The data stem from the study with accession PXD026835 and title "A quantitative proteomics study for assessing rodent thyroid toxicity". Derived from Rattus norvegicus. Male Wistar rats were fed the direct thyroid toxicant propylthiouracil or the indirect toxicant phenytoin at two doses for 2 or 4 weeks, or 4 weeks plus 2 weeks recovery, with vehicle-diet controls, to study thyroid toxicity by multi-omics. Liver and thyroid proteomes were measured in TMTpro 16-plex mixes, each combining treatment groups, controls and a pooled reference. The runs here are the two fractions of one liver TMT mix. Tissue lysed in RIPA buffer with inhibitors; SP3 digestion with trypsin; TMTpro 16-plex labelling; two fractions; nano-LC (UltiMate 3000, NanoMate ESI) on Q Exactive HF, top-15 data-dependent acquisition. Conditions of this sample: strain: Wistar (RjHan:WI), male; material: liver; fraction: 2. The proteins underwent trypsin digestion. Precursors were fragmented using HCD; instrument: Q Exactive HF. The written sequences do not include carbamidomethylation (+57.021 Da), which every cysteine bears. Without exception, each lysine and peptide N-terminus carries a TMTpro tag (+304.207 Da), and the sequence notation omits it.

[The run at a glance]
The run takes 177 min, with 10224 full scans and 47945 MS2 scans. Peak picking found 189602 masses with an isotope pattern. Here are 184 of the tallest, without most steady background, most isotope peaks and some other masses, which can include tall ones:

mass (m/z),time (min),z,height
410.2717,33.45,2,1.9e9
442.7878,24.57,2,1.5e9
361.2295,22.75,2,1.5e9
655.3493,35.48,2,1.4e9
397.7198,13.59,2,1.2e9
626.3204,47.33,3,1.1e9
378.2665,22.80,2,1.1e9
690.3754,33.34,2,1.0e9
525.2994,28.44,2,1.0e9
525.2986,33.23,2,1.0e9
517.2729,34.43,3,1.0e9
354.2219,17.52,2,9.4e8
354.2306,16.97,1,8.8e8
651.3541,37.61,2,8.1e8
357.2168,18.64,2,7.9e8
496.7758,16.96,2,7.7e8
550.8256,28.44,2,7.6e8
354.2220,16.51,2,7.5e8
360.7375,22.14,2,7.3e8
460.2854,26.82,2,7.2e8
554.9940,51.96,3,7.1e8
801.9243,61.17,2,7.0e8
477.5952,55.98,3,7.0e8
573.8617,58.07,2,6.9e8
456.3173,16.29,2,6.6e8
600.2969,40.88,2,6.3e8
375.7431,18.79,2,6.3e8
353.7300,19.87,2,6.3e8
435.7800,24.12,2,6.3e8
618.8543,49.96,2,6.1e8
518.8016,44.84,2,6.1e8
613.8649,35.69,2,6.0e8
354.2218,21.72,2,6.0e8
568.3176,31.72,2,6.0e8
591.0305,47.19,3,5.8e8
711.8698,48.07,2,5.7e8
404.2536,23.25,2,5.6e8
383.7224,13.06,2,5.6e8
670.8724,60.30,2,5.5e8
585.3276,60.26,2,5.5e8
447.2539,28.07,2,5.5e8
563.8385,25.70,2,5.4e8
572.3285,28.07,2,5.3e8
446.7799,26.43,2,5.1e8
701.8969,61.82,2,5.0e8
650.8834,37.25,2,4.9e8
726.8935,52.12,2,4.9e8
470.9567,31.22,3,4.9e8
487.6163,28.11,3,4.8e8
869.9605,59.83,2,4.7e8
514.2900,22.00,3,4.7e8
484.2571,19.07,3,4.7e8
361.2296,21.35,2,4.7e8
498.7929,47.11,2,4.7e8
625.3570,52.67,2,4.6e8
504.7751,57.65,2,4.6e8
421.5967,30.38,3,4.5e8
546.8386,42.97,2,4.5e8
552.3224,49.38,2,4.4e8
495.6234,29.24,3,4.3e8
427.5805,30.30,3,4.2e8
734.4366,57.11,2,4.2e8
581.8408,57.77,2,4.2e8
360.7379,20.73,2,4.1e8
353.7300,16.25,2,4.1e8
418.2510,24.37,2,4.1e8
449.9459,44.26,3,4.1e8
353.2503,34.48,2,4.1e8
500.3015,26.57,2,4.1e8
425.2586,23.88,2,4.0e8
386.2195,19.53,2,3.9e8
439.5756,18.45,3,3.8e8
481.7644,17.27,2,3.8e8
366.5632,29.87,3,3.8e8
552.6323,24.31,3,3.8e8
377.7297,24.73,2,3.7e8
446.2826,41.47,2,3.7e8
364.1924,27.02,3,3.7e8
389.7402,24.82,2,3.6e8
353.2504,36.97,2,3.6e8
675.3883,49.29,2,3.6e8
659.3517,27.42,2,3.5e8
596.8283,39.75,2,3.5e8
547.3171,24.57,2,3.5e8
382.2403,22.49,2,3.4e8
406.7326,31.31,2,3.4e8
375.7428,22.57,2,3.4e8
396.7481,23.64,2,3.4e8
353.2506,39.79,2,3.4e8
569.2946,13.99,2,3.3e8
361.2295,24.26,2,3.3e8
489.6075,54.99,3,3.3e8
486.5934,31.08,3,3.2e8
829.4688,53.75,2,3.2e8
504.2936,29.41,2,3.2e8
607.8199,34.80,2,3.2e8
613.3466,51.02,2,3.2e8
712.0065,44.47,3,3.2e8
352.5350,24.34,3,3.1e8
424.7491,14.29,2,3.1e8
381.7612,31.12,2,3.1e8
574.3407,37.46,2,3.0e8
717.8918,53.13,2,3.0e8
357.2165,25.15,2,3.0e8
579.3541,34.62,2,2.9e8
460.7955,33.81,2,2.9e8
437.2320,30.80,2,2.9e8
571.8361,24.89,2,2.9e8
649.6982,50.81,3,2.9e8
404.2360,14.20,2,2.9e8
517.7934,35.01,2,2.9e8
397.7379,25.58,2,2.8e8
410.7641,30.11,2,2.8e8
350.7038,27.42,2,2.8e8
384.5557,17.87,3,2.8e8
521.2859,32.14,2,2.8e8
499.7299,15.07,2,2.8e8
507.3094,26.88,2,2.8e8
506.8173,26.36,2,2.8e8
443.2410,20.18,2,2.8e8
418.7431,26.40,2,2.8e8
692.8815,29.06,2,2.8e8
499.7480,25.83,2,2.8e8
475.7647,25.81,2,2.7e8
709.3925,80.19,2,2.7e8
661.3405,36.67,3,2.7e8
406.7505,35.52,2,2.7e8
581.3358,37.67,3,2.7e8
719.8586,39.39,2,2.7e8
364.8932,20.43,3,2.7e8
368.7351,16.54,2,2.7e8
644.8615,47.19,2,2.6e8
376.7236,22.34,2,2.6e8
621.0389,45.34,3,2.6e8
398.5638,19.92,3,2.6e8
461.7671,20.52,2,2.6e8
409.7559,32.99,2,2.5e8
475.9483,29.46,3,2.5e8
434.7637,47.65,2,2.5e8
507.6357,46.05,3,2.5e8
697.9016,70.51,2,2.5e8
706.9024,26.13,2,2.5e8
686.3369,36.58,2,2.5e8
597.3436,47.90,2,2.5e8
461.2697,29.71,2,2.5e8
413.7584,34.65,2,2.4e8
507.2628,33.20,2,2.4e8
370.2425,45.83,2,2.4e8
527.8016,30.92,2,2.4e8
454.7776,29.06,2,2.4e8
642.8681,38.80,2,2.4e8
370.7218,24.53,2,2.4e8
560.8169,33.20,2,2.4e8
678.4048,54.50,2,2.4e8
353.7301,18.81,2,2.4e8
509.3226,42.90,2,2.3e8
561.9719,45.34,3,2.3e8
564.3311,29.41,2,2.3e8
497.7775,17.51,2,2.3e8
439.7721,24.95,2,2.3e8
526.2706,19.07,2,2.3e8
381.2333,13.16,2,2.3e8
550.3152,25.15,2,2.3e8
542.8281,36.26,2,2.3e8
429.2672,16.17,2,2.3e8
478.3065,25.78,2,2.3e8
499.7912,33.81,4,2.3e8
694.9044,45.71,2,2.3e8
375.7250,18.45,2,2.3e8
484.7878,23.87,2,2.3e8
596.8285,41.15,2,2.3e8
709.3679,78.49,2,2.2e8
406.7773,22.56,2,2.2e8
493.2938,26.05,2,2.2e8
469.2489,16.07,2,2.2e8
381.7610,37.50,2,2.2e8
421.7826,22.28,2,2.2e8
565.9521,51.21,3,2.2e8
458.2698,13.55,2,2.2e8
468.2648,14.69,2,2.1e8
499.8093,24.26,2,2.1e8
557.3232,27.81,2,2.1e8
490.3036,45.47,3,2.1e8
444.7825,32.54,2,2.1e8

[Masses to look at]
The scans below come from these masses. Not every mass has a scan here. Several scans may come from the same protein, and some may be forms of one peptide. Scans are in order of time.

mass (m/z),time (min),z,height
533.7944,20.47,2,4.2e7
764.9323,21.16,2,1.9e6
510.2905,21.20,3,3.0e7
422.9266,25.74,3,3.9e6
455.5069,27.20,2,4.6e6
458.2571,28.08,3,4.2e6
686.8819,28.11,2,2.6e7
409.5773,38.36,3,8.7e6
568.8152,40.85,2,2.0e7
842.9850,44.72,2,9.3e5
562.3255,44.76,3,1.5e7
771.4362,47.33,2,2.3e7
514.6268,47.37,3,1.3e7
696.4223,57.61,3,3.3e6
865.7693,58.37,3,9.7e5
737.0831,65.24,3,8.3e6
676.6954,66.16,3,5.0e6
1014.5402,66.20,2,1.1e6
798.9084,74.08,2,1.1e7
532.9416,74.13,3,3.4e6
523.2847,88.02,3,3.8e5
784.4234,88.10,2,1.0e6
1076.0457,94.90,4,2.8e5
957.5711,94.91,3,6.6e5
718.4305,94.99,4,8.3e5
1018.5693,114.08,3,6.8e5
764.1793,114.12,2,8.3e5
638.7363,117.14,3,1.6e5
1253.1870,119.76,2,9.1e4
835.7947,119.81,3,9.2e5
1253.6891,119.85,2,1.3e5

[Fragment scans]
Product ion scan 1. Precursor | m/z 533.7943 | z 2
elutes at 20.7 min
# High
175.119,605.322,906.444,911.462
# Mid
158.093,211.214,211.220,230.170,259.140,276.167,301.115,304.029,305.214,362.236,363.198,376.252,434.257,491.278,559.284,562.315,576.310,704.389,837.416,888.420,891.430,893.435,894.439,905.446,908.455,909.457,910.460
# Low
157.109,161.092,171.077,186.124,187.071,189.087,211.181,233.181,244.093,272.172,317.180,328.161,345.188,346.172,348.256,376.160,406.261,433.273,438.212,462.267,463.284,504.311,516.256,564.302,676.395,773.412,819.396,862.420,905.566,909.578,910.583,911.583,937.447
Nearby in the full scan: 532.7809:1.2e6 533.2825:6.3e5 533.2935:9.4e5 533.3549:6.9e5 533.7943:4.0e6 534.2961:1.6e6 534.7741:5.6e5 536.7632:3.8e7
Candidate: GENVSTR, confident, 99%
Identified fragments:
m/z 157.11: y1-H2O
m/z 158.09: y1-NH3
m/z 175.12: y1
m/z 259.14: y2-NH3
m/z 276.17: y2
m/z 305.21: tag ion
m/z 345.19: y3-H2O
m/z 346.17: y3-NH3
m/z 362.24: b1
m/z 363.20: y3
m/z 462.27: y4
m/z 463.28: a2
m/z 491.28: b2
m/z 559.28: y5-NH3
m/z 576.31: y5
m/z 605.32: b3
m/z 676.40: a4
m/z 704.39: b4
m/z 773.41: b5-H2O

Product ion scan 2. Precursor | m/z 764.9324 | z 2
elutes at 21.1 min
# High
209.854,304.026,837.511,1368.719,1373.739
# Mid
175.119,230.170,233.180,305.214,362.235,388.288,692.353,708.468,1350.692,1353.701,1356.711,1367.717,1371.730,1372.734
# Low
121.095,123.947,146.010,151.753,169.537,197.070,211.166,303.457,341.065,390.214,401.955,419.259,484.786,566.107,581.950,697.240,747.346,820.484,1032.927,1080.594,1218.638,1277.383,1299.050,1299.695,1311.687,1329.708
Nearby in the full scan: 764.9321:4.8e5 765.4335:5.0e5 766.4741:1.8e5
Candidate: GSQDETKR, confident, 98%
Identified fragments:
m/z 175.12: y1
m/z 305.21: tag ion
m/z 362.24: b1
m/z 419.26: y4(2+)
m/z 692.35: b4
m/z 708.47: y3
m/z 820.48: y4-NH3
m/z 837.51: y4
m/z 1080.59: y6

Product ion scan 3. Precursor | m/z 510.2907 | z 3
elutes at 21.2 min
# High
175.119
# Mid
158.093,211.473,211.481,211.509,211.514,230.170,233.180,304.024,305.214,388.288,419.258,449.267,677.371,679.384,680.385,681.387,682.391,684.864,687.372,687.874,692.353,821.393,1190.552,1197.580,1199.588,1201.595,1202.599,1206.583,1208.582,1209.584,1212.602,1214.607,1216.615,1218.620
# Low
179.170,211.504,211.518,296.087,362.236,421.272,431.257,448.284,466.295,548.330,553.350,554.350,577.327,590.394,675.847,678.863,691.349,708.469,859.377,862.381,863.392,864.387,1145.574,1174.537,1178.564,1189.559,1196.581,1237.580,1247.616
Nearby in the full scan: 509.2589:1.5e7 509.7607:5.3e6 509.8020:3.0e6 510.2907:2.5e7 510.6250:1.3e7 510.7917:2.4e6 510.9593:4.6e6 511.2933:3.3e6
Same neutral mass as scan 2, in a different charge state and at about the same time. The peaks in common include that scan's b1, b4, y1, y3 and y4(2+).
Candidate: GSQDETKR, confident, 99%
Identified fragments:
m/z 158.09: y1-NH3
m/z 175.12: y1
m/z 305.21: tag ion
m/z 362.24: b1
m/z 419.26: y4(2+)
m/z 421.27: a2
m/z 431.26: b2-H2O
m/z 449.27: b2
m/z 577.33: b3
m/z 590.39: y2-NH3
m/z 692.35: b4
m/z 708.47: y3
m/z 821.39: b5

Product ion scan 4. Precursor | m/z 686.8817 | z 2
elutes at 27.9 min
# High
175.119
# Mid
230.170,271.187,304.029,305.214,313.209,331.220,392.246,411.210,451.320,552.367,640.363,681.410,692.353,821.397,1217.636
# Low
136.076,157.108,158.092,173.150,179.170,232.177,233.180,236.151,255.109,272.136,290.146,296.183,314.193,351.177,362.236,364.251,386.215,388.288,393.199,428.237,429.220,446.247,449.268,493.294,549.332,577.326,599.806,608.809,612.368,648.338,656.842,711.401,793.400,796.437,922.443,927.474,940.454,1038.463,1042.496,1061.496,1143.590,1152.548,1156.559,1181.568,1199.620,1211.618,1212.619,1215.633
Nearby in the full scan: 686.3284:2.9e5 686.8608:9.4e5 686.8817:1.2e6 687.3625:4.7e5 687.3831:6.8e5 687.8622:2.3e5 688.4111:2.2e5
Compared with scan 2, the neutral mass is about 156.10 Da lighter. Shared peaks include that scan's b1 and b4. Moved by the same mass: scan 2's y3 to 552.37 (y2 here), y4 to 681.41 (y3 here).
Candidate: GSQDETK, confident, 99%
Identified fragments:
m/z 305.21: tag ion
m/z 362.24: b1
m/z 449.27: b2
m/z 451.32: y1
m/z 549.33: a3
m/z 552.37: y2
m/z 577.33: b3
m/z 681.41: y3
m/z 692.35: b4
m/z 793.40: a5
m/z 796.44: y4
m/z 821.40: b5
m/z 922.44: b6

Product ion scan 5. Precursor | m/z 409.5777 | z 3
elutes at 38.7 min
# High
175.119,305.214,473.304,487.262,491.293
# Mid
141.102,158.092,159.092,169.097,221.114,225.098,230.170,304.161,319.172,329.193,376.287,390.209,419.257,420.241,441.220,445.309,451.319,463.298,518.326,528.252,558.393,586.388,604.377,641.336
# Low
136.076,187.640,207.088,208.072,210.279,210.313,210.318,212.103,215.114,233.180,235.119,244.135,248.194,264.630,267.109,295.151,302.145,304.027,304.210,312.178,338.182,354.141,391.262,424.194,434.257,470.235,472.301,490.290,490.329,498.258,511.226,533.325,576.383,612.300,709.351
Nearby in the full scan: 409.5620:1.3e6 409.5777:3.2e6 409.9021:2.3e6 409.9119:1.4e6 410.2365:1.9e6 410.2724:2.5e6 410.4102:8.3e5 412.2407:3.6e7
Candidate: PAILSHER, confident, 99%
Identified fragments:
m/z 158.09: y1-NH3
m/z 175.12: y1
m/z 221.11: y3(2+)
m/z 264.63: y4(2+)
m/z 304.16: y2
m/z 305.21: tag ion
m/z 338.18: internal LSH
m/z 354.14: internal SHE
m/z 424.19: y3-NH3
m/z 441.22: y3
m/z 445.31: a2
m/z 473.30: b2
m/z 511.23: y4-NH3
m/z 528.25: y4
m/z 558.39: a3
m/z 586.39: b3
m/z 641.34: y5

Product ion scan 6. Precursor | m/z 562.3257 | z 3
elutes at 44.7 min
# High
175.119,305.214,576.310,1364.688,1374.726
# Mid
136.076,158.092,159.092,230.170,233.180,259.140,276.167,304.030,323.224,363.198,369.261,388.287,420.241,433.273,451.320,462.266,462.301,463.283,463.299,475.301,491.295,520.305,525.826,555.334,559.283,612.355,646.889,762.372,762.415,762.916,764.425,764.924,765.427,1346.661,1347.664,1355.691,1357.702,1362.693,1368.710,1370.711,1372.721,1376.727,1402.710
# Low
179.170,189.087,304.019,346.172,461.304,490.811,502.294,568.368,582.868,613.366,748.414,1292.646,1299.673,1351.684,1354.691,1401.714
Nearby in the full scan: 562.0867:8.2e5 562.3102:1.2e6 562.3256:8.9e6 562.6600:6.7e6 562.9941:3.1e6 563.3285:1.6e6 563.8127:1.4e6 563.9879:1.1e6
Relative to scan 1, the neutral mass is about 618.38 Da heavier. The peaks in common include scan 1's y1, y2, y3, y4 and y5.
Candidate: WKGENVSTR, confident, 99%
Identified fragments:
m/z 158.09: y1-NH3
m/z 159.09: imm. W
m/z 175.12: y1
m/z 259.14: y2-NH3
m/z 276.17: y2
m/z 305.21: tag ion
m/z 346.17: y3-NH3
m/z 363.20: y3
m/z 462.27: y4
m/z 462.30: b2(2+)
m/z 463.30: a1
m/z 490.81: b3(2+)
m/z 491.30: b1
m/z 555.33: b4(2+)
m/z 559.28: y5-NH3
m/z 576.31: y5
m/z 612.36: b5(2+)
m/z 762.37: y7

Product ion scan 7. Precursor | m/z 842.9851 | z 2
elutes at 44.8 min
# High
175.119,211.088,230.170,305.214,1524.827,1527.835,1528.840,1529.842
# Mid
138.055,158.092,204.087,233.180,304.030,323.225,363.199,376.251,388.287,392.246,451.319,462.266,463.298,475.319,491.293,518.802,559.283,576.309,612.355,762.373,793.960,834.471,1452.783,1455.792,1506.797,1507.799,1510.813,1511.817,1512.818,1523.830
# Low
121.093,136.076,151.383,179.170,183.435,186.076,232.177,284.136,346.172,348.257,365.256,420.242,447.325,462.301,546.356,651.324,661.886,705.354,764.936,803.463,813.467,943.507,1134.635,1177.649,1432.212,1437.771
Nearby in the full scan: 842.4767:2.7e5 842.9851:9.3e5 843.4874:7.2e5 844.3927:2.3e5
The same neutral mass as scan 6, at another charge and at about the same time. The peaks in common include that scan's b1, b5(2+), y1, y3, y4, y5 and y7.
Candidate: WKGENVSTR, confident, 99%
Identified fragments:
m/z 158.09: y1-NH3
m/z 175.12: y1
m/z 305.21: tag ion
m/z 346.17: y3-NH3
m/z 363.20: y3
m/z 462.27: y4
m/z 463.30: a1
m/z 491.29: b1
m/z 559.28: y5-NH3
m/z 576.31: y5
m/z 612.36: b5(2+)
m/z 661.89: b6(2+)
m/z 705.35: y6
m/z 762.37: y7
m/z 834.47: precursor-NH3(2+)
m/z 1177.65: y8-NH3

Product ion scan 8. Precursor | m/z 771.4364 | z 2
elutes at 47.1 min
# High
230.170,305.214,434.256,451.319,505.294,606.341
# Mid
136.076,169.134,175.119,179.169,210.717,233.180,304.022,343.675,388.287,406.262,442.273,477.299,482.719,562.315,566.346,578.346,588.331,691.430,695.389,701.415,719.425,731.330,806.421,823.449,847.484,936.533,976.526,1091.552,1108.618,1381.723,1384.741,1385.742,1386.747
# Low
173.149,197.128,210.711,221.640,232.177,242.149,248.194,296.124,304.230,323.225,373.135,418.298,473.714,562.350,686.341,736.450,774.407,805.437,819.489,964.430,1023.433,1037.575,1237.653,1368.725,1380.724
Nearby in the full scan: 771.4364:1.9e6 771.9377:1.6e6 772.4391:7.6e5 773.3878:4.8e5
Candidate: EATIQEDK, confident, 99%
Identified fragments:
m/z 242.15: internal IQ
m/z 305.21: tag ion
m/z 373.14: internal QED
m/z 406.26: a1
m/z 434.26: b1
m/z 451.32: y1
m/z 477.30: a2
m/z 505.29: b2
m/z 566.35: y2
m/z 578.35: a3
m/z 588.33: b3-H2O
m/z 606.34: b3
m/z 691.43: a4
m/z 695.39: y3
m/z 701.42: b4-H2O
m/z 719.43: b4
m/z 805.44: y4-H2O
m/z 806.42: y4-NH3
m/z 819.49: a5
m/z 823.45: y4
m/z 847.48: b5
m/z 936.53: y5
m/z 976.53: b6
m/z 1037.58: y6
m/z 1091.55: b7
m/z 1108.62: y7

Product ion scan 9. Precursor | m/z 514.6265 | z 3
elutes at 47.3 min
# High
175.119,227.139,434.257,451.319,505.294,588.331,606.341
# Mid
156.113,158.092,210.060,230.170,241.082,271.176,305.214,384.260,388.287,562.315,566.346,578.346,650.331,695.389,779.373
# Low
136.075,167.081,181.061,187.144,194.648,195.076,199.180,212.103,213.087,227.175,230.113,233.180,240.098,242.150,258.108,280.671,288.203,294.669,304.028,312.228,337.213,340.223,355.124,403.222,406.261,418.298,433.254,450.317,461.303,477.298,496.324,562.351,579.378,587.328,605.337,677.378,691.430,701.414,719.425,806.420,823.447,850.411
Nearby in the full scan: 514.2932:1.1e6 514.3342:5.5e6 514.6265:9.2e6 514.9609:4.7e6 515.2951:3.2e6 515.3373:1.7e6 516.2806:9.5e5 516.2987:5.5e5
Same neutral mass as scan 8, at another charge and at about the same time. The peaks in common include scan 8's b1, b2, b3, b4, y1, y2, y3 and y4.
Candidate: EATIQEDK, confident, 99%
Identified fragments:
m/z 230.11: internal QE-CO
m/z 240.10: internal QE-H2O
m/z 242.15: internal IQ
m/z 258.11: internal QE
m/z 305.21: tag ion
m/z 403.22: y4-H2O(2+)
m/z 406.26: a1
m/z 434.26: b1
m/z 451.32: y1
m/z 477.30: a2
m/z 505.29: b2
m/z 566.35: y2
m/z 578.35: a3
m/z 588.33: b3-H2O
m/z 606.34: b3
m/z 677.38: y3-H2O
m/z 691.43: a4
m/z 695.39: y3
m/z 701.41: b4-H2O
m/z 719.43: b4
m/z 806.42: y4-NH3
m/z 823.45: y4

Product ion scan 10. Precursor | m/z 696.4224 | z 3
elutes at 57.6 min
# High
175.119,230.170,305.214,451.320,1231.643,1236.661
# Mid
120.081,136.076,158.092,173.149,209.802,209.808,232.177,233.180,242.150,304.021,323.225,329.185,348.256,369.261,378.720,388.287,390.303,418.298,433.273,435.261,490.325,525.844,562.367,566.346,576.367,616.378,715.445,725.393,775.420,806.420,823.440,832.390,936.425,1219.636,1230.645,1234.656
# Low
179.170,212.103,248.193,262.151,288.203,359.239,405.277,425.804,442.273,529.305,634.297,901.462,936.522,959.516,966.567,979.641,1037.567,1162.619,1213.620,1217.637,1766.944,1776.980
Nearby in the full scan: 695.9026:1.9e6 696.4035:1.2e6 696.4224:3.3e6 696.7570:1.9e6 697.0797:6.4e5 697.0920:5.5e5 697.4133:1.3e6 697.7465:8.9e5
Relative to scan 8, the neutral mass is about 545.39 Da heavier. Shared peaks include that scan's y1, y2 and y4. Moved by the same mass: that scan's b1 to 979.64 (b3 here).
Candidate: LKEATIQEDK, confident, 99%
Identified fragments:
m/z 305.21: tag ion
m/z 390.30: a1
m/z 418.30: b1
m/z 425.80: b2(2+)
m/z 451.32: y1
m/z 490.33: b3(2+)
m/z 525.84: b4(2+)
m/z 566.35: y2
m/z 576.37: b5(2+)
m/z 806.42: y4-NH3
m/z 823.44: y4
m/z 979.64: b3

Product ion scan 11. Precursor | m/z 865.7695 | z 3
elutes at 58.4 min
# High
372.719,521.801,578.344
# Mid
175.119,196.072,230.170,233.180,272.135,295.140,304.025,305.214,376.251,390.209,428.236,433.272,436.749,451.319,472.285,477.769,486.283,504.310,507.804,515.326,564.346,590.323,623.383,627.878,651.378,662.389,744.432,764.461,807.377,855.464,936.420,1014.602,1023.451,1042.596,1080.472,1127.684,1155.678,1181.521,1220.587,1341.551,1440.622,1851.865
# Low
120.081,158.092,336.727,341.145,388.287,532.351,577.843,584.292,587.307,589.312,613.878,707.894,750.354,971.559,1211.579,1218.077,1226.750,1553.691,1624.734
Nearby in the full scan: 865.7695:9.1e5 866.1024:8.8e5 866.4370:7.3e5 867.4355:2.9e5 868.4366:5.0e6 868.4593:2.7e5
Candidate: ARPDQVALVCTGSEGCSITNR, confident, 99%
Identified fragments:
m/z 158.09: y1-NH3
m/z 175.12: y1
m/z 272.14: y2-NH3
m/z 305.21: tag ion
m/z 341.15: internal PDQ
m/z 372.72: b4(2+)
m/z 376.25: b1
m/z 390.21: y3
m/z 428.24: b5-NH3(2+)
m/z 436.75: b5(2+)
m/z 477.77: b6-NH3(2+)
m/z 486.28: b6(2+)
m/z 515.33: b2-NH3
m/z 521.80: b7(2+)
m/z 532.35: b2
m/z 578.34: b8(2+)
m/z 590.32: y5
m/z 627.88: b9(2+)
m/z 707.89: b10(2+)
m/z 744.43: b4
m/z 750.35: y6
m/z 807.38: y7
m/z 855.46: b5-NH3
m/z 936.42: y8
m/z 971.56: b6
m/z 1014.60: a7
m/z 1023.45: y9
m/z 1042.60: b7
m/z 1080.47: y10
m/z 1127.68: a8
m/z 1155.68: b8
m/z 1181.52: y11
m/z 1341.55: y12
m/z 1440.62: y13
m/z 1553.69: y14
m/z 1624.73: y15
m/z 1851.87: y17

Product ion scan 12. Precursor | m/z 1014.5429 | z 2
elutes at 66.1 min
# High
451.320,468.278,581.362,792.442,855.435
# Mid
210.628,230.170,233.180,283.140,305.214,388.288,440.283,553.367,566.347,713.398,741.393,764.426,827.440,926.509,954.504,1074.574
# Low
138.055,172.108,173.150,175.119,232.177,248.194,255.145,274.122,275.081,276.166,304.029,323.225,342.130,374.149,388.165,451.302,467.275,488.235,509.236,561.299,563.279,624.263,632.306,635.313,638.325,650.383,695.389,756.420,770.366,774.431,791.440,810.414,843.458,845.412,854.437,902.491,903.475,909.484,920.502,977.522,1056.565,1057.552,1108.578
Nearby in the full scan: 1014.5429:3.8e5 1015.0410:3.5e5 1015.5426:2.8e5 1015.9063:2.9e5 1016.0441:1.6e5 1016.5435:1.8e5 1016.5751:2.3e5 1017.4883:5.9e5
Candidate: YLCNVPGQPEDK, confident, 99%
Identified fragments:
m/z 274.12: internal LC
m/z 275.08: internal CN
m/z 283.14: internal PGQ
m/z 305.21: tag ion
m/z 342.13: internal PED
m/z 374.15: internal CNV
m/z 388.17: internal LCN
m/z 440.28: a1
m/z 451.32: y1
m/z 468.28: b1
m/z 509.24: internal PGQPE
m/z 553.37: a2
m/z 566.35: y2
m/z 581.36: b2
m/z 624.26: internal PGQPED
m/z 695.39: y3
m/z 713.40: a3
m/z 741.39: b3
m/z 774.43: y4-H2O
m/z 792.44: y4
m/z 827.44: a4
m/z 855.44: b4
m/z 902.49: y5-H2O
m/z 903.48: y5-NH3
m/z 920.50: y5
m/z 926.51: a5
m/z 954.50: b5
m/z 977.52: y6
m/z 1056.57: y7-H2O
m/z 1057.55: y7-NH3
m/z 1074.57: y7
m/z 1108.58: b7

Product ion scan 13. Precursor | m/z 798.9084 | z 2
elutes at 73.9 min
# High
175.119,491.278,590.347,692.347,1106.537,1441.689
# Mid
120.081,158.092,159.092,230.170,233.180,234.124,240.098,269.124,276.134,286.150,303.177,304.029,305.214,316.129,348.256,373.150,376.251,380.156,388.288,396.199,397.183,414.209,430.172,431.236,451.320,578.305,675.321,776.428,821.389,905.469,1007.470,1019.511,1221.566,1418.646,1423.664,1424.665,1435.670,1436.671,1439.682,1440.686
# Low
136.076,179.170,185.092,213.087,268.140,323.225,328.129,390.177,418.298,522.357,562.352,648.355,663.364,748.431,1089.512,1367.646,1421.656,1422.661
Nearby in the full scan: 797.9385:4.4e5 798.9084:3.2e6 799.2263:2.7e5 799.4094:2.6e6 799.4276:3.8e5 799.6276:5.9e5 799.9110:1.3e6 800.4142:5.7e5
Candidate: ADVWENFQQR, confident, 99%
Identified fragments:
m/z 120.08: imm. F
m/z 158.09: y1-NH3
m/z 159.09: imm. W
m/z 175.12: y1
m/z 276.13: internal FQ
m/z 286.15: y2-NH3
m/z 303.18: y2
m/z 305.21: tag ion
m/z 316.13: internal WE
m/z 348.26: a1
m/z 376.25: b1
m/z 390.18: internal NFQ
m/z 414.21: y3-NH3
m/z 430.17: internal WEN
m/z 431.24: y3
m/z 491.28: b2
m/z 562.35: a3
m/z 578.31: y4
m/z 590.35: b3
m/z 675.32: y5-NH3
m/z 692.35: y5
m/z 748.43: a4
m/z 776.43: b4
m/z 821.39: y6
m/z 905.47: b5
m/z 1007.47: y7
m/z 1019.51: b6
m/z 1089.51: y8-NH3
m/z 1106.54: y8
m/z 1221.57: y9

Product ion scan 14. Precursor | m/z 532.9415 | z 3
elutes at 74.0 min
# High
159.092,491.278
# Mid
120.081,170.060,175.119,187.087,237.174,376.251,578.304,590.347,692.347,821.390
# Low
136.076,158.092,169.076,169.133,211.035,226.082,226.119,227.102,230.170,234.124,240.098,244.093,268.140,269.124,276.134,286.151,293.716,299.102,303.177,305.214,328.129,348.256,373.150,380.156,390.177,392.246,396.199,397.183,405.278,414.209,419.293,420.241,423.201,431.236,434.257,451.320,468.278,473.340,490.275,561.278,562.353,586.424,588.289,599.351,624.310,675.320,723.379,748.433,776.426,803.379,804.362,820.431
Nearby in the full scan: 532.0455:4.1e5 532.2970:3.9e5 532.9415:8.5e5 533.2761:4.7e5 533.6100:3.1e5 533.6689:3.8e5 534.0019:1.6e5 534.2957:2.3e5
The same neutral mass as scan 13, in a different charge state and at about the same time. The peaks in common include scan 13's b3, b4, y1, y2, y3, y4, y5 and y6.
Candidate: ADVWENFQQR, confident, 99%
Identified fragments:
m/z 120.08: imm. F
m/z 158.09: y1-NH3
m/z 159.09: imm. W
m/z 175.12: y1
m/z 226.08: internal EN-H2O
m/z 244.09: internal EN
m/z 276.13: internal FQ
m/z 286.15: y2-NH3
m/z 303.18: y2
m/z 305.21: tag ion
m/z 348.26: a1
m/z 376.25: b1
m/z 390.18: internal NFQ
m/z 414.21: y3-NH3
m/z 431.24: y3
m/z 491.28: b2
m/z 561.28: y4-NH3
m/z 562.35: a3
m/z 578.30: y4
m/z 590.35: b3
m/z 675.32: y5-NH3
m/z 692.35: y5
m/z 748.43: a4
m/z 776.43: b4
m/z 803.38: y6-H2O
m/z 804.36: y6-NH3
m/z 821.39: y6

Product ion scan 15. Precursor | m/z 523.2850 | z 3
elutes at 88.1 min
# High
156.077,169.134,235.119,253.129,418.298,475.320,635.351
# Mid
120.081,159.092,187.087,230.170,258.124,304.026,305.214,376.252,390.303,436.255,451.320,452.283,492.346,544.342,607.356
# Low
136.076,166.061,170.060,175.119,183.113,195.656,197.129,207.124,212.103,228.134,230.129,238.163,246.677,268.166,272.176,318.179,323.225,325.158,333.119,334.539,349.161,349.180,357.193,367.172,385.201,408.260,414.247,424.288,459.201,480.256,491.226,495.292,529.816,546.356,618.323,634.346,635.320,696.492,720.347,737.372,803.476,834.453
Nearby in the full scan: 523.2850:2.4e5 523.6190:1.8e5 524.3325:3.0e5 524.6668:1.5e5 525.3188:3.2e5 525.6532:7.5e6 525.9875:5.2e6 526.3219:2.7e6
Candidate: LGCPVAWINPH, confident, 99%
Identified fragments:
m/z 156.08: y1
m/z 159.09: imm. W
m/z 169.13: internal PV-CO
m/z 197.13: internal PV
m/z 212.10: internal NP
m/z 228.13: internal IN
m/z 230.13: internal AW-CO
m/z 235.12: y2-H2O
m/z 253.13: y2
m/z 258.12: internal AW
m/z 268.17: internal PVA
m/z 305.21: tag ion
m/z 325.16: y5-NH3(2+)
m/z 349.16: y3-H2O
m/z 357.19: internal VAW
m/z 367.17: y3
m/z 390.30: a1
m/z 418.30: b1
m/z 475.32: b2
m/z 480.26: y4
m/z 607.36: a3
m/z 635.35: b3
m/z 720.35: y6-NH3
m/z 737.37: y6

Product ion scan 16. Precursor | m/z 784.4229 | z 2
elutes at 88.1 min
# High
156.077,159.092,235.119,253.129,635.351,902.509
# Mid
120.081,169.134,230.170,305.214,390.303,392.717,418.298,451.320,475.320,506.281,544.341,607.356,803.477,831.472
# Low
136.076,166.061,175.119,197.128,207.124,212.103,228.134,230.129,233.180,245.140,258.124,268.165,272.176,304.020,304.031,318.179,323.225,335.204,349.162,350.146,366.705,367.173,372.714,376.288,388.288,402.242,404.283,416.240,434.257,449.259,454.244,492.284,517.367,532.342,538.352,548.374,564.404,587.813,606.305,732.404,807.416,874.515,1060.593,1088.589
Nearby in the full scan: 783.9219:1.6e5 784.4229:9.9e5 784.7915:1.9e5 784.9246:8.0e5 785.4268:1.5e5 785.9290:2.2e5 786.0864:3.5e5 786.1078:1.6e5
Same neutral mass as scan 15, in a different charge state and at about the same time. The peaks in common include that scan's b1, b2, b3, y1, y2 and y3.
Candidate: LGCPVAWINPH, confident, 99%
Identified fragments:
m/z 156.08: y1
m/z 159.09: imm. W
m/z 169.13: internal PV-CO
m/z 197.13: internal PV
m/z 212.10: internal NP
m/z 228.13: internal IN
m/z 230.13: internal AW-CO
m/z 235.12: y2-H2O
m/z 253.13: y2
m/z 258.12: internal AW
m/z 268.17: internal PVA
m/z 305.21: tag ion
m/z 349.16: y3-H2O
m/z 350.15: y3-NH3
m/z 367.17: y3
m/z 390.30: a1
m/z 418.30: b1
m/z 454.24: internal PVAW
m/z 475.32: b2
m/z 607.36: a3
m/z 635.35: b3
m/z 732.40: b4
m/z 803.48: a5
m/z 831.47: b5
m/z 874.52: a6
m/z 902.51: b6
m/z 1060.59: a7
m/z 1088.59: b7

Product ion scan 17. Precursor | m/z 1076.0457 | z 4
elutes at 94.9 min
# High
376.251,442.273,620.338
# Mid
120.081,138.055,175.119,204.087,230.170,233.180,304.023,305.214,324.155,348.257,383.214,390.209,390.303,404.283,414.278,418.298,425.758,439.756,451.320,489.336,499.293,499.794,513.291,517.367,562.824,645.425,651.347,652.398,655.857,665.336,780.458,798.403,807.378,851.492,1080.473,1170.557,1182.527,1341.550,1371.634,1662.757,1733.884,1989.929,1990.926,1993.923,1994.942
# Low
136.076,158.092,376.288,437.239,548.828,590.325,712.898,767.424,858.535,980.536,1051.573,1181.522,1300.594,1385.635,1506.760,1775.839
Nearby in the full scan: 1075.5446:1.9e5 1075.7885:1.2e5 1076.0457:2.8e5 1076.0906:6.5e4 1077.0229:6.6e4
Candidate: HPPELFVDALEQQAQARPDQVALVCTGSEGCSITNR selected as M+3, probable, 85%
Identified fragments:
m/z 120.08: imm. F
m/z 158.09: y1-NH3
m/z 175.12: y1
m/z 305.21: tag ion
m/z 324.16: internal PPE
m/z 383.21: b4(2+)
m/z 390.21: y3
m/z 414.28: a1
m/z 437.24: internal PPEL
m/z 439.76: b5(2+)
m/z 442.27: b1
m/z 513.29: b6(2+)
m/z 562.82: b7(2+)
m/z 590.33: y5
m/z 620.34: b8(2+)
m/z 655.86: b9(2+)
m/z 807.38: y7
m/z 1080.47: y10
m/z 1181.52: y11
m/z 1182.53: y11+i
m/z 1341.55: y12

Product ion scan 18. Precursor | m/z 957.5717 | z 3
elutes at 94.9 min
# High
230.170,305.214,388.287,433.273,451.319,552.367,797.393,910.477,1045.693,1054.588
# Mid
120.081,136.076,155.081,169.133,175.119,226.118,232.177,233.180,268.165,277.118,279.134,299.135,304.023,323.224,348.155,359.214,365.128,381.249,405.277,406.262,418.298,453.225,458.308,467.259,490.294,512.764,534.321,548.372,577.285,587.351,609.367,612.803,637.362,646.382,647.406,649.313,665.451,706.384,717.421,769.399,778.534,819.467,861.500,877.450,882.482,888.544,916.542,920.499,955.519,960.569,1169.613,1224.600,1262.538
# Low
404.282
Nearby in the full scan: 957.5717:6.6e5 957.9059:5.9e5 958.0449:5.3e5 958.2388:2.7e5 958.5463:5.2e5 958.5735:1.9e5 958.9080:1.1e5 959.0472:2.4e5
Candidate: QGFCIPVETGKPGLLLTK, confident, 99%
Identified fragments:
m/z 120.08: imm. F
m/z 268.17: internal PGL
m/z 305.21: tag ion
m/z 365.13: internal GFC
m/z 381.25: internal PGLL
m/z 405.28: a1
m/z 433.27: b1
m/z 451.32: y1
m/z 490.29: b2
m/z 552.37: y2
m/z 609.37: a3
m/z 637.36: b3
m/z 665.45: y3
m/z 769.40: a4
m/z 778.53: y4
m/z 797.39: b4
m/z 882.48: a5
m/z 910.48: b5
m/z 916.54: internal PVETGK
m/z 1045.69: y7

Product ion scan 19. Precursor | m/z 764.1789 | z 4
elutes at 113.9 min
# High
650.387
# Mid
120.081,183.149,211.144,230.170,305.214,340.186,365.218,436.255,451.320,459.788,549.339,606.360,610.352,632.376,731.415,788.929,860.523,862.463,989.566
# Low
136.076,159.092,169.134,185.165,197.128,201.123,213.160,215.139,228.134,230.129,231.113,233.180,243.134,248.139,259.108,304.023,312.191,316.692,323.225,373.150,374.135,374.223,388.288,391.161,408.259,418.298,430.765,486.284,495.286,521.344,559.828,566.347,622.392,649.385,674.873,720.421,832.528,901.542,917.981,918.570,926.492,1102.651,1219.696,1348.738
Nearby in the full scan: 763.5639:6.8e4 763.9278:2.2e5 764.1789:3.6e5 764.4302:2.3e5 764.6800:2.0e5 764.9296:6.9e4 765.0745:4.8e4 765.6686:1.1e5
Candidate: MLTPLELVQFDIETAEPVRDK selected as M+1, confident, 99%
Identified fragments:
m/z 120.08: imm. F
m/z 169.13: internal PV-CO
m/z 183.15: internal PL-CO
m/z 185.17: internal LV-CO
m/z 197.13: internal PV
m/z 211.14: internal PL
m/z 213.16: internal LV
m/z 215.14: internal LT
m/z 228.13: internal VQ
m/z 243.13: internal LE
m/z 305.21: tag ion
m/z 312.19: internal LTP
m/z 340.19: internal PLE
m/z 391.16: internal QFD
m/z 408.26: a1
m/z 436.26: b1
m/z 451.32: y1
m/z 459.79: y5(2+)
m/z 521.34: a2
m/z 549.34: b2
m/z 559.83: y7(2+)
m/z 566.35: y2
m/z 610.35: y8(2+)
m/z 622.39: a3
m/z 632.38: b3-H2O
m/z 650.39: b3
m/z 674.87: y9(2+)
m/z 731.42: y10(2+)
m/z 788.93: y11(2+)
m/z 832.53: a5
m/z 860.52: b5
m/z 862.46: y12(2+)
m/z 901.54: y5-NH3
m/z 917.98: y13-NH3(2+)
m/z 918.57: y5
m/z 926.49: y13(2+)
m/z 989.57: b6
m/z 1102.65: b7
m/z 1219.70: y8
m/z 1348.74: y9

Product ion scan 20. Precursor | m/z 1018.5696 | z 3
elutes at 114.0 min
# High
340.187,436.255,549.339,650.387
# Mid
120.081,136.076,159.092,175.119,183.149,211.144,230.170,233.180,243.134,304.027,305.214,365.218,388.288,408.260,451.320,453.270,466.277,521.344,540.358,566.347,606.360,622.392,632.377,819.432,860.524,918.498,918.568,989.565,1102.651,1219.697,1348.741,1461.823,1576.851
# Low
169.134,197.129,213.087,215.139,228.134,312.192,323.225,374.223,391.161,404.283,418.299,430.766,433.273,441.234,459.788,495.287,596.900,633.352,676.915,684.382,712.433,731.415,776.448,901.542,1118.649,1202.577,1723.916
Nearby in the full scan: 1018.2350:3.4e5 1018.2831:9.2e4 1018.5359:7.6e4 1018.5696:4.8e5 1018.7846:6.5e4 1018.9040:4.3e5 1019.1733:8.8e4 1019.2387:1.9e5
Candidate: MLTPLELVQFDIETAEPVRDK selected as M+1, confident, 99%
Identified fragments:
m/z 120.08: imm. F
m/z 169.13: internal PV-CO
m/z 183.15: internal PL-CO
m/z 197.13: internal PV
m/z 211.14: internal PL
m/z 215.14: internal LT
m/z 228.13: internal VQ
m/z 243.13: internal LE
m/z 305.21: tag ion
m/z 312.19: internal LTP
m/z 340.19: internal PLE
m/z 391.16: internal QFD
m/z 408.26: a1
m/z 436.26: b1
m/z 441.23: internal TPLE
m/z 451.32: y1
m/z 453.27: internal PLEL
m/z 459.79: y5(2+)
m/z 521.34: a2
m/z 549.34: b2
m/z 566.35: y2
m/z 622.39: a3
m/z 632.38: b3-H2O
m/z 650.39: b3
m/z 731.42: y10(2+)
m/z 860.52: b5
m/z 901.54: y5-NH3
m/z 918.57: y5
m/z 989.57: b6
m/z 1102.65: b7
m/z 1118.65: y7
m/z 1219.70: y8
m/z 1348.74: y9
m/z 1461.82: y10
m/z 1576.85: y11
m/z 1723.92: y12

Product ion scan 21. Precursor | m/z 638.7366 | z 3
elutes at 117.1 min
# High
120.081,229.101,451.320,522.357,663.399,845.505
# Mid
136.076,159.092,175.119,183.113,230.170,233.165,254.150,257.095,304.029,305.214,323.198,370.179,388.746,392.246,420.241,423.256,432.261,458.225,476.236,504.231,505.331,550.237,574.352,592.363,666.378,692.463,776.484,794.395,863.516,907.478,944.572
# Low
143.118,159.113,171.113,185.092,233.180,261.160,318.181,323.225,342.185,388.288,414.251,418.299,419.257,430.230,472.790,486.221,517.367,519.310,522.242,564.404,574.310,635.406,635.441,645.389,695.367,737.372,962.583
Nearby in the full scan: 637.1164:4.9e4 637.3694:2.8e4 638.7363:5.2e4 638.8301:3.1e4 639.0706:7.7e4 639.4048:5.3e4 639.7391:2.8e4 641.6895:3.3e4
Candidate: SISALSVFLGLAK, confident, 99%
Identified fragments:
m/z 120.08: imm. F
m/z 143.12: internal LG-CO
m/z 171.11: internal LG
m/z 233.17: internal FL-CO
m/z 261.16: internal FL
m/z 305.21: tag ion
m/z 318.18: internal FLG
m/z 392.25: b1
m/z 451.32: y1
m/z 505.33: b2
m/z 522.36: y2
m/z 574.35: b3-H2O
m/z 592.36: b3
m/z 635.41: a4
m/z 635.44: y3
m/z 645.39: b4-H2O
m/z 663.40: b4
m/z 692.46: y4
m/z 776.48: b5
m/z 845.51: b6-H2O
m/z 863.52: b6
m/z 944.57: b7-H2O
m/z 962.58: b7

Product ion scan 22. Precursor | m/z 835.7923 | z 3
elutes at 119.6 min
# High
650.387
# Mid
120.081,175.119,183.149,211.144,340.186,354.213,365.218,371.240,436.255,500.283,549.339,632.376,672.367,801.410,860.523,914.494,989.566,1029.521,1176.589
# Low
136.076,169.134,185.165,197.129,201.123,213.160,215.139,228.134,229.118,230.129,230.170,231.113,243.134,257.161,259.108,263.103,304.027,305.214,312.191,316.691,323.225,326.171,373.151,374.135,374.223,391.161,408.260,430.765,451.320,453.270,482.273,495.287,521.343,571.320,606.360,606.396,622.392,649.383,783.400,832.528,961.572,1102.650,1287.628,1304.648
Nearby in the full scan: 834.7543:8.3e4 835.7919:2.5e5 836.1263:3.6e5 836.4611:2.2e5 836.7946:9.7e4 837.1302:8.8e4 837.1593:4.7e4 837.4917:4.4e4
Candidate: MLTPLELVQFDIETAEPVR, confident, 99%
Identified fragments:
m/z 120.08: imm. F
m/z 169.13: internal PV-CO
m/z 175.12: y1
m/z 183.15: internal PL-CO
m/z 185.17: internal LV-CO
m/z 197.13: internal PV
m/z 201.12: internal DI-CO
m/z 211.14: internal PL
m/z 213.16: internal LV
m/z 215.14: internal LT
m/z 228.13: internal VQ
m/z 229.12: internal DI
m/z 243.13: internal LE
m/z 257.16: y2-NH3
m/z 263.10: internal FD
m/z 305.21: tag ion
m/z 312.19: internal LTP
m/z 326.17: internal EPV
m/z 340.19: internal PLE
m/z 354.21: y3-NH3
m/z 371.24: y3
m/z 391.16: internal QFD
m/z 408.26: a1
m/z 436.26: b1
m/z 453.27: internal PLEL
m/z 482.27: y4-H2O
m/z 500.28: y4
m/z 521.34: a2
m/z 549.34: b2
m/z 571.32: y5
m/z 622.39: a3
m/z 632.38: b3-H2O
m/z 650.39: b3
m/z 672.37: y6
m/z 783.40: y7-H2O
m/z 801.41: y7
m/z 832.53: a5
m/z 860.52: b5
m/z 914.49: y8
m/z 961.57: a6
m/z 989.57: b6
m/z 1029.52: y9
m/z 1102.65: b7
m/z 1176.59: y10
m/z 1287.63: y11-NH3
m/z 1304.65: y11

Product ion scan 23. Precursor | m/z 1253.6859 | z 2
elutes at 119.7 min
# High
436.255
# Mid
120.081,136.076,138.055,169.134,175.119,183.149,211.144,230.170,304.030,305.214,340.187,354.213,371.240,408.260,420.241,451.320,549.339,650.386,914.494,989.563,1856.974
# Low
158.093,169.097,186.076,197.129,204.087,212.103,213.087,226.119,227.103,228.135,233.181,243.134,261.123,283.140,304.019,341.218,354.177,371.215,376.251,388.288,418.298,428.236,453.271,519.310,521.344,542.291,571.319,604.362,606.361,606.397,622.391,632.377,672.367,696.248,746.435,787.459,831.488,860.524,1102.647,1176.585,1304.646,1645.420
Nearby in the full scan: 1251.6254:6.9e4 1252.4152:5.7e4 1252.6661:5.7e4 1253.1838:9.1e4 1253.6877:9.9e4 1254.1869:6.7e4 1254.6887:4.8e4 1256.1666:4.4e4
Candidate: MLTPLELVQFDIETAEPVR selected as M+1, confident, 99%
Identified fragments:
m/z 120.08: imm. F
m/z 158.09: y1-NH3
m/z 169.13: internal PV-CO
m/z 175.12: y1
m/z 183.15: internal PL-CO
m/z 197.13: internal PV
m/z 211.14: internal PL
m/z 227.10: internal EP
m/z 228.14: internal VQ
m/z 243.13: internal LE
m/z 305.21: tag ion
m/z 340.19: internal PLE
m/z 341.22: internal LVQ
m/z 354.21: y3-NH3
m/z 371.24: y3
m/z 408.26: a1
m/z 436.26: b1
m/z 453.27: internal PLEL
m/z 521.34: a2
m/z 549.34: b2
m/z 571.32: y5
m/z 622.39: a3
m/z 632.38: b3-H2O
m/z 650.39: b3
m/z 672.37: y6
m/z 860.52: b5
m/z 914.49: y8
m/z 989.56: b6
m/z 1102.65: b7
m/z 1176.59: y10
m/z 1304.65: y11

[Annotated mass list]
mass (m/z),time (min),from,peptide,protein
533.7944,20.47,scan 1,GENVSTR,Slc27a5
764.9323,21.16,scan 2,GSQDETKR,Slc27a5
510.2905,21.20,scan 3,GSQDETKR,Slc27a5
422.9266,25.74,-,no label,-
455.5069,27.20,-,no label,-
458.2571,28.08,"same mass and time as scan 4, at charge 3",GSQDETK,Slc27a5
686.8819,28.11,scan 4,GSQDETK,Slc27a5
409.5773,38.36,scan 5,PAILSHER,Slc27a5
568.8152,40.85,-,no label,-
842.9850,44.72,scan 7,WKGENVSTR,Slc27a5
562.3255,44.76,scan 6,WKGENVSTR,Slc27a5
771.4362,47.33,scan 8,EATIQEDK,Slc27a5
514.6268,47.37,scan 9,EATIQEDK,Slc27a5
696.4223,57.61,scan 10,LKEATIQEDK,Slc27a5
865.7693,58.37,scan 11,ARPDQVALVCTGSEGCSITNR,Slc27a5
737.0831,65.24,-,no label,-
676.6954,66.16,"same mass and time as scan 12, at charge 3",YLCNVPGQPEDK,Slc27a5
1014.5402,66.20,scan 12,YLCNVPGQPEDK,Slc27a5
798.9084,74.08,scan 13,ADVWENFQQR,Slc27a5
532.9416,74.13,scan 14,ADVWENFQQR,Slc27a5
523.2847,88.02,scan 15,LGCPVAWINPH,Slc27a5
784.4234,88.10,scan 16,LGCPVAWINPH,Slc27a5
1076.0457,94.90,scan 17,HPPELFVDALEQQAQARPDQVALVCTGSEGCSITNR selected as M+3,Slc27a5
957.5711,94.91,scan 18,QGFCIPVETGKPGLLLTK,Slc27a5
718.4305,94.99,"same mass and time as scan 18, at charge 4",QGFCIPVETGKPGLLLTK,Slc27a5
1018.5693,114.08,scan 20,MLTPLELVQFDIETAEPVRDK selected as M+1,Slc27a5
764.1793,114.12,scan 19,MLTPLELVQFDIETAEPVRDK selected as M+1,Slc27a5
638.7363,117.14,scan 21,SISALSVFLGLAK,Slc27a5
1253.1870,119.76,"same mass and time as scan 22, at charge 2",MLTPLELVQFDIETAEPVR,Slc27a5
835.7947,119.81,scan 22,MLTPLELVQFDIETAEPVR,Slc27a5
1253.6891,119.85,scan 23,MLTPLELVQFDIETAEPVR selected as M+1,Slc27a5

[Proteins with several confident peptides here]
- Scans 1, 2, 3, 4, 5, 6, 7, 8, 9, 10, 11, 12, 13, 14, 15, 16, 17, 18, 19, 20, 21, 22 and 23: 16 peptides of Long-chain fatty acid transport protein 5 (Slc27a5, Q9ES38). These scans cover residues 111-146, 163-172, 184-207, 304-311, 388-399, 413-422, 460-498, 510-517 and 557-565 of its 690 residues.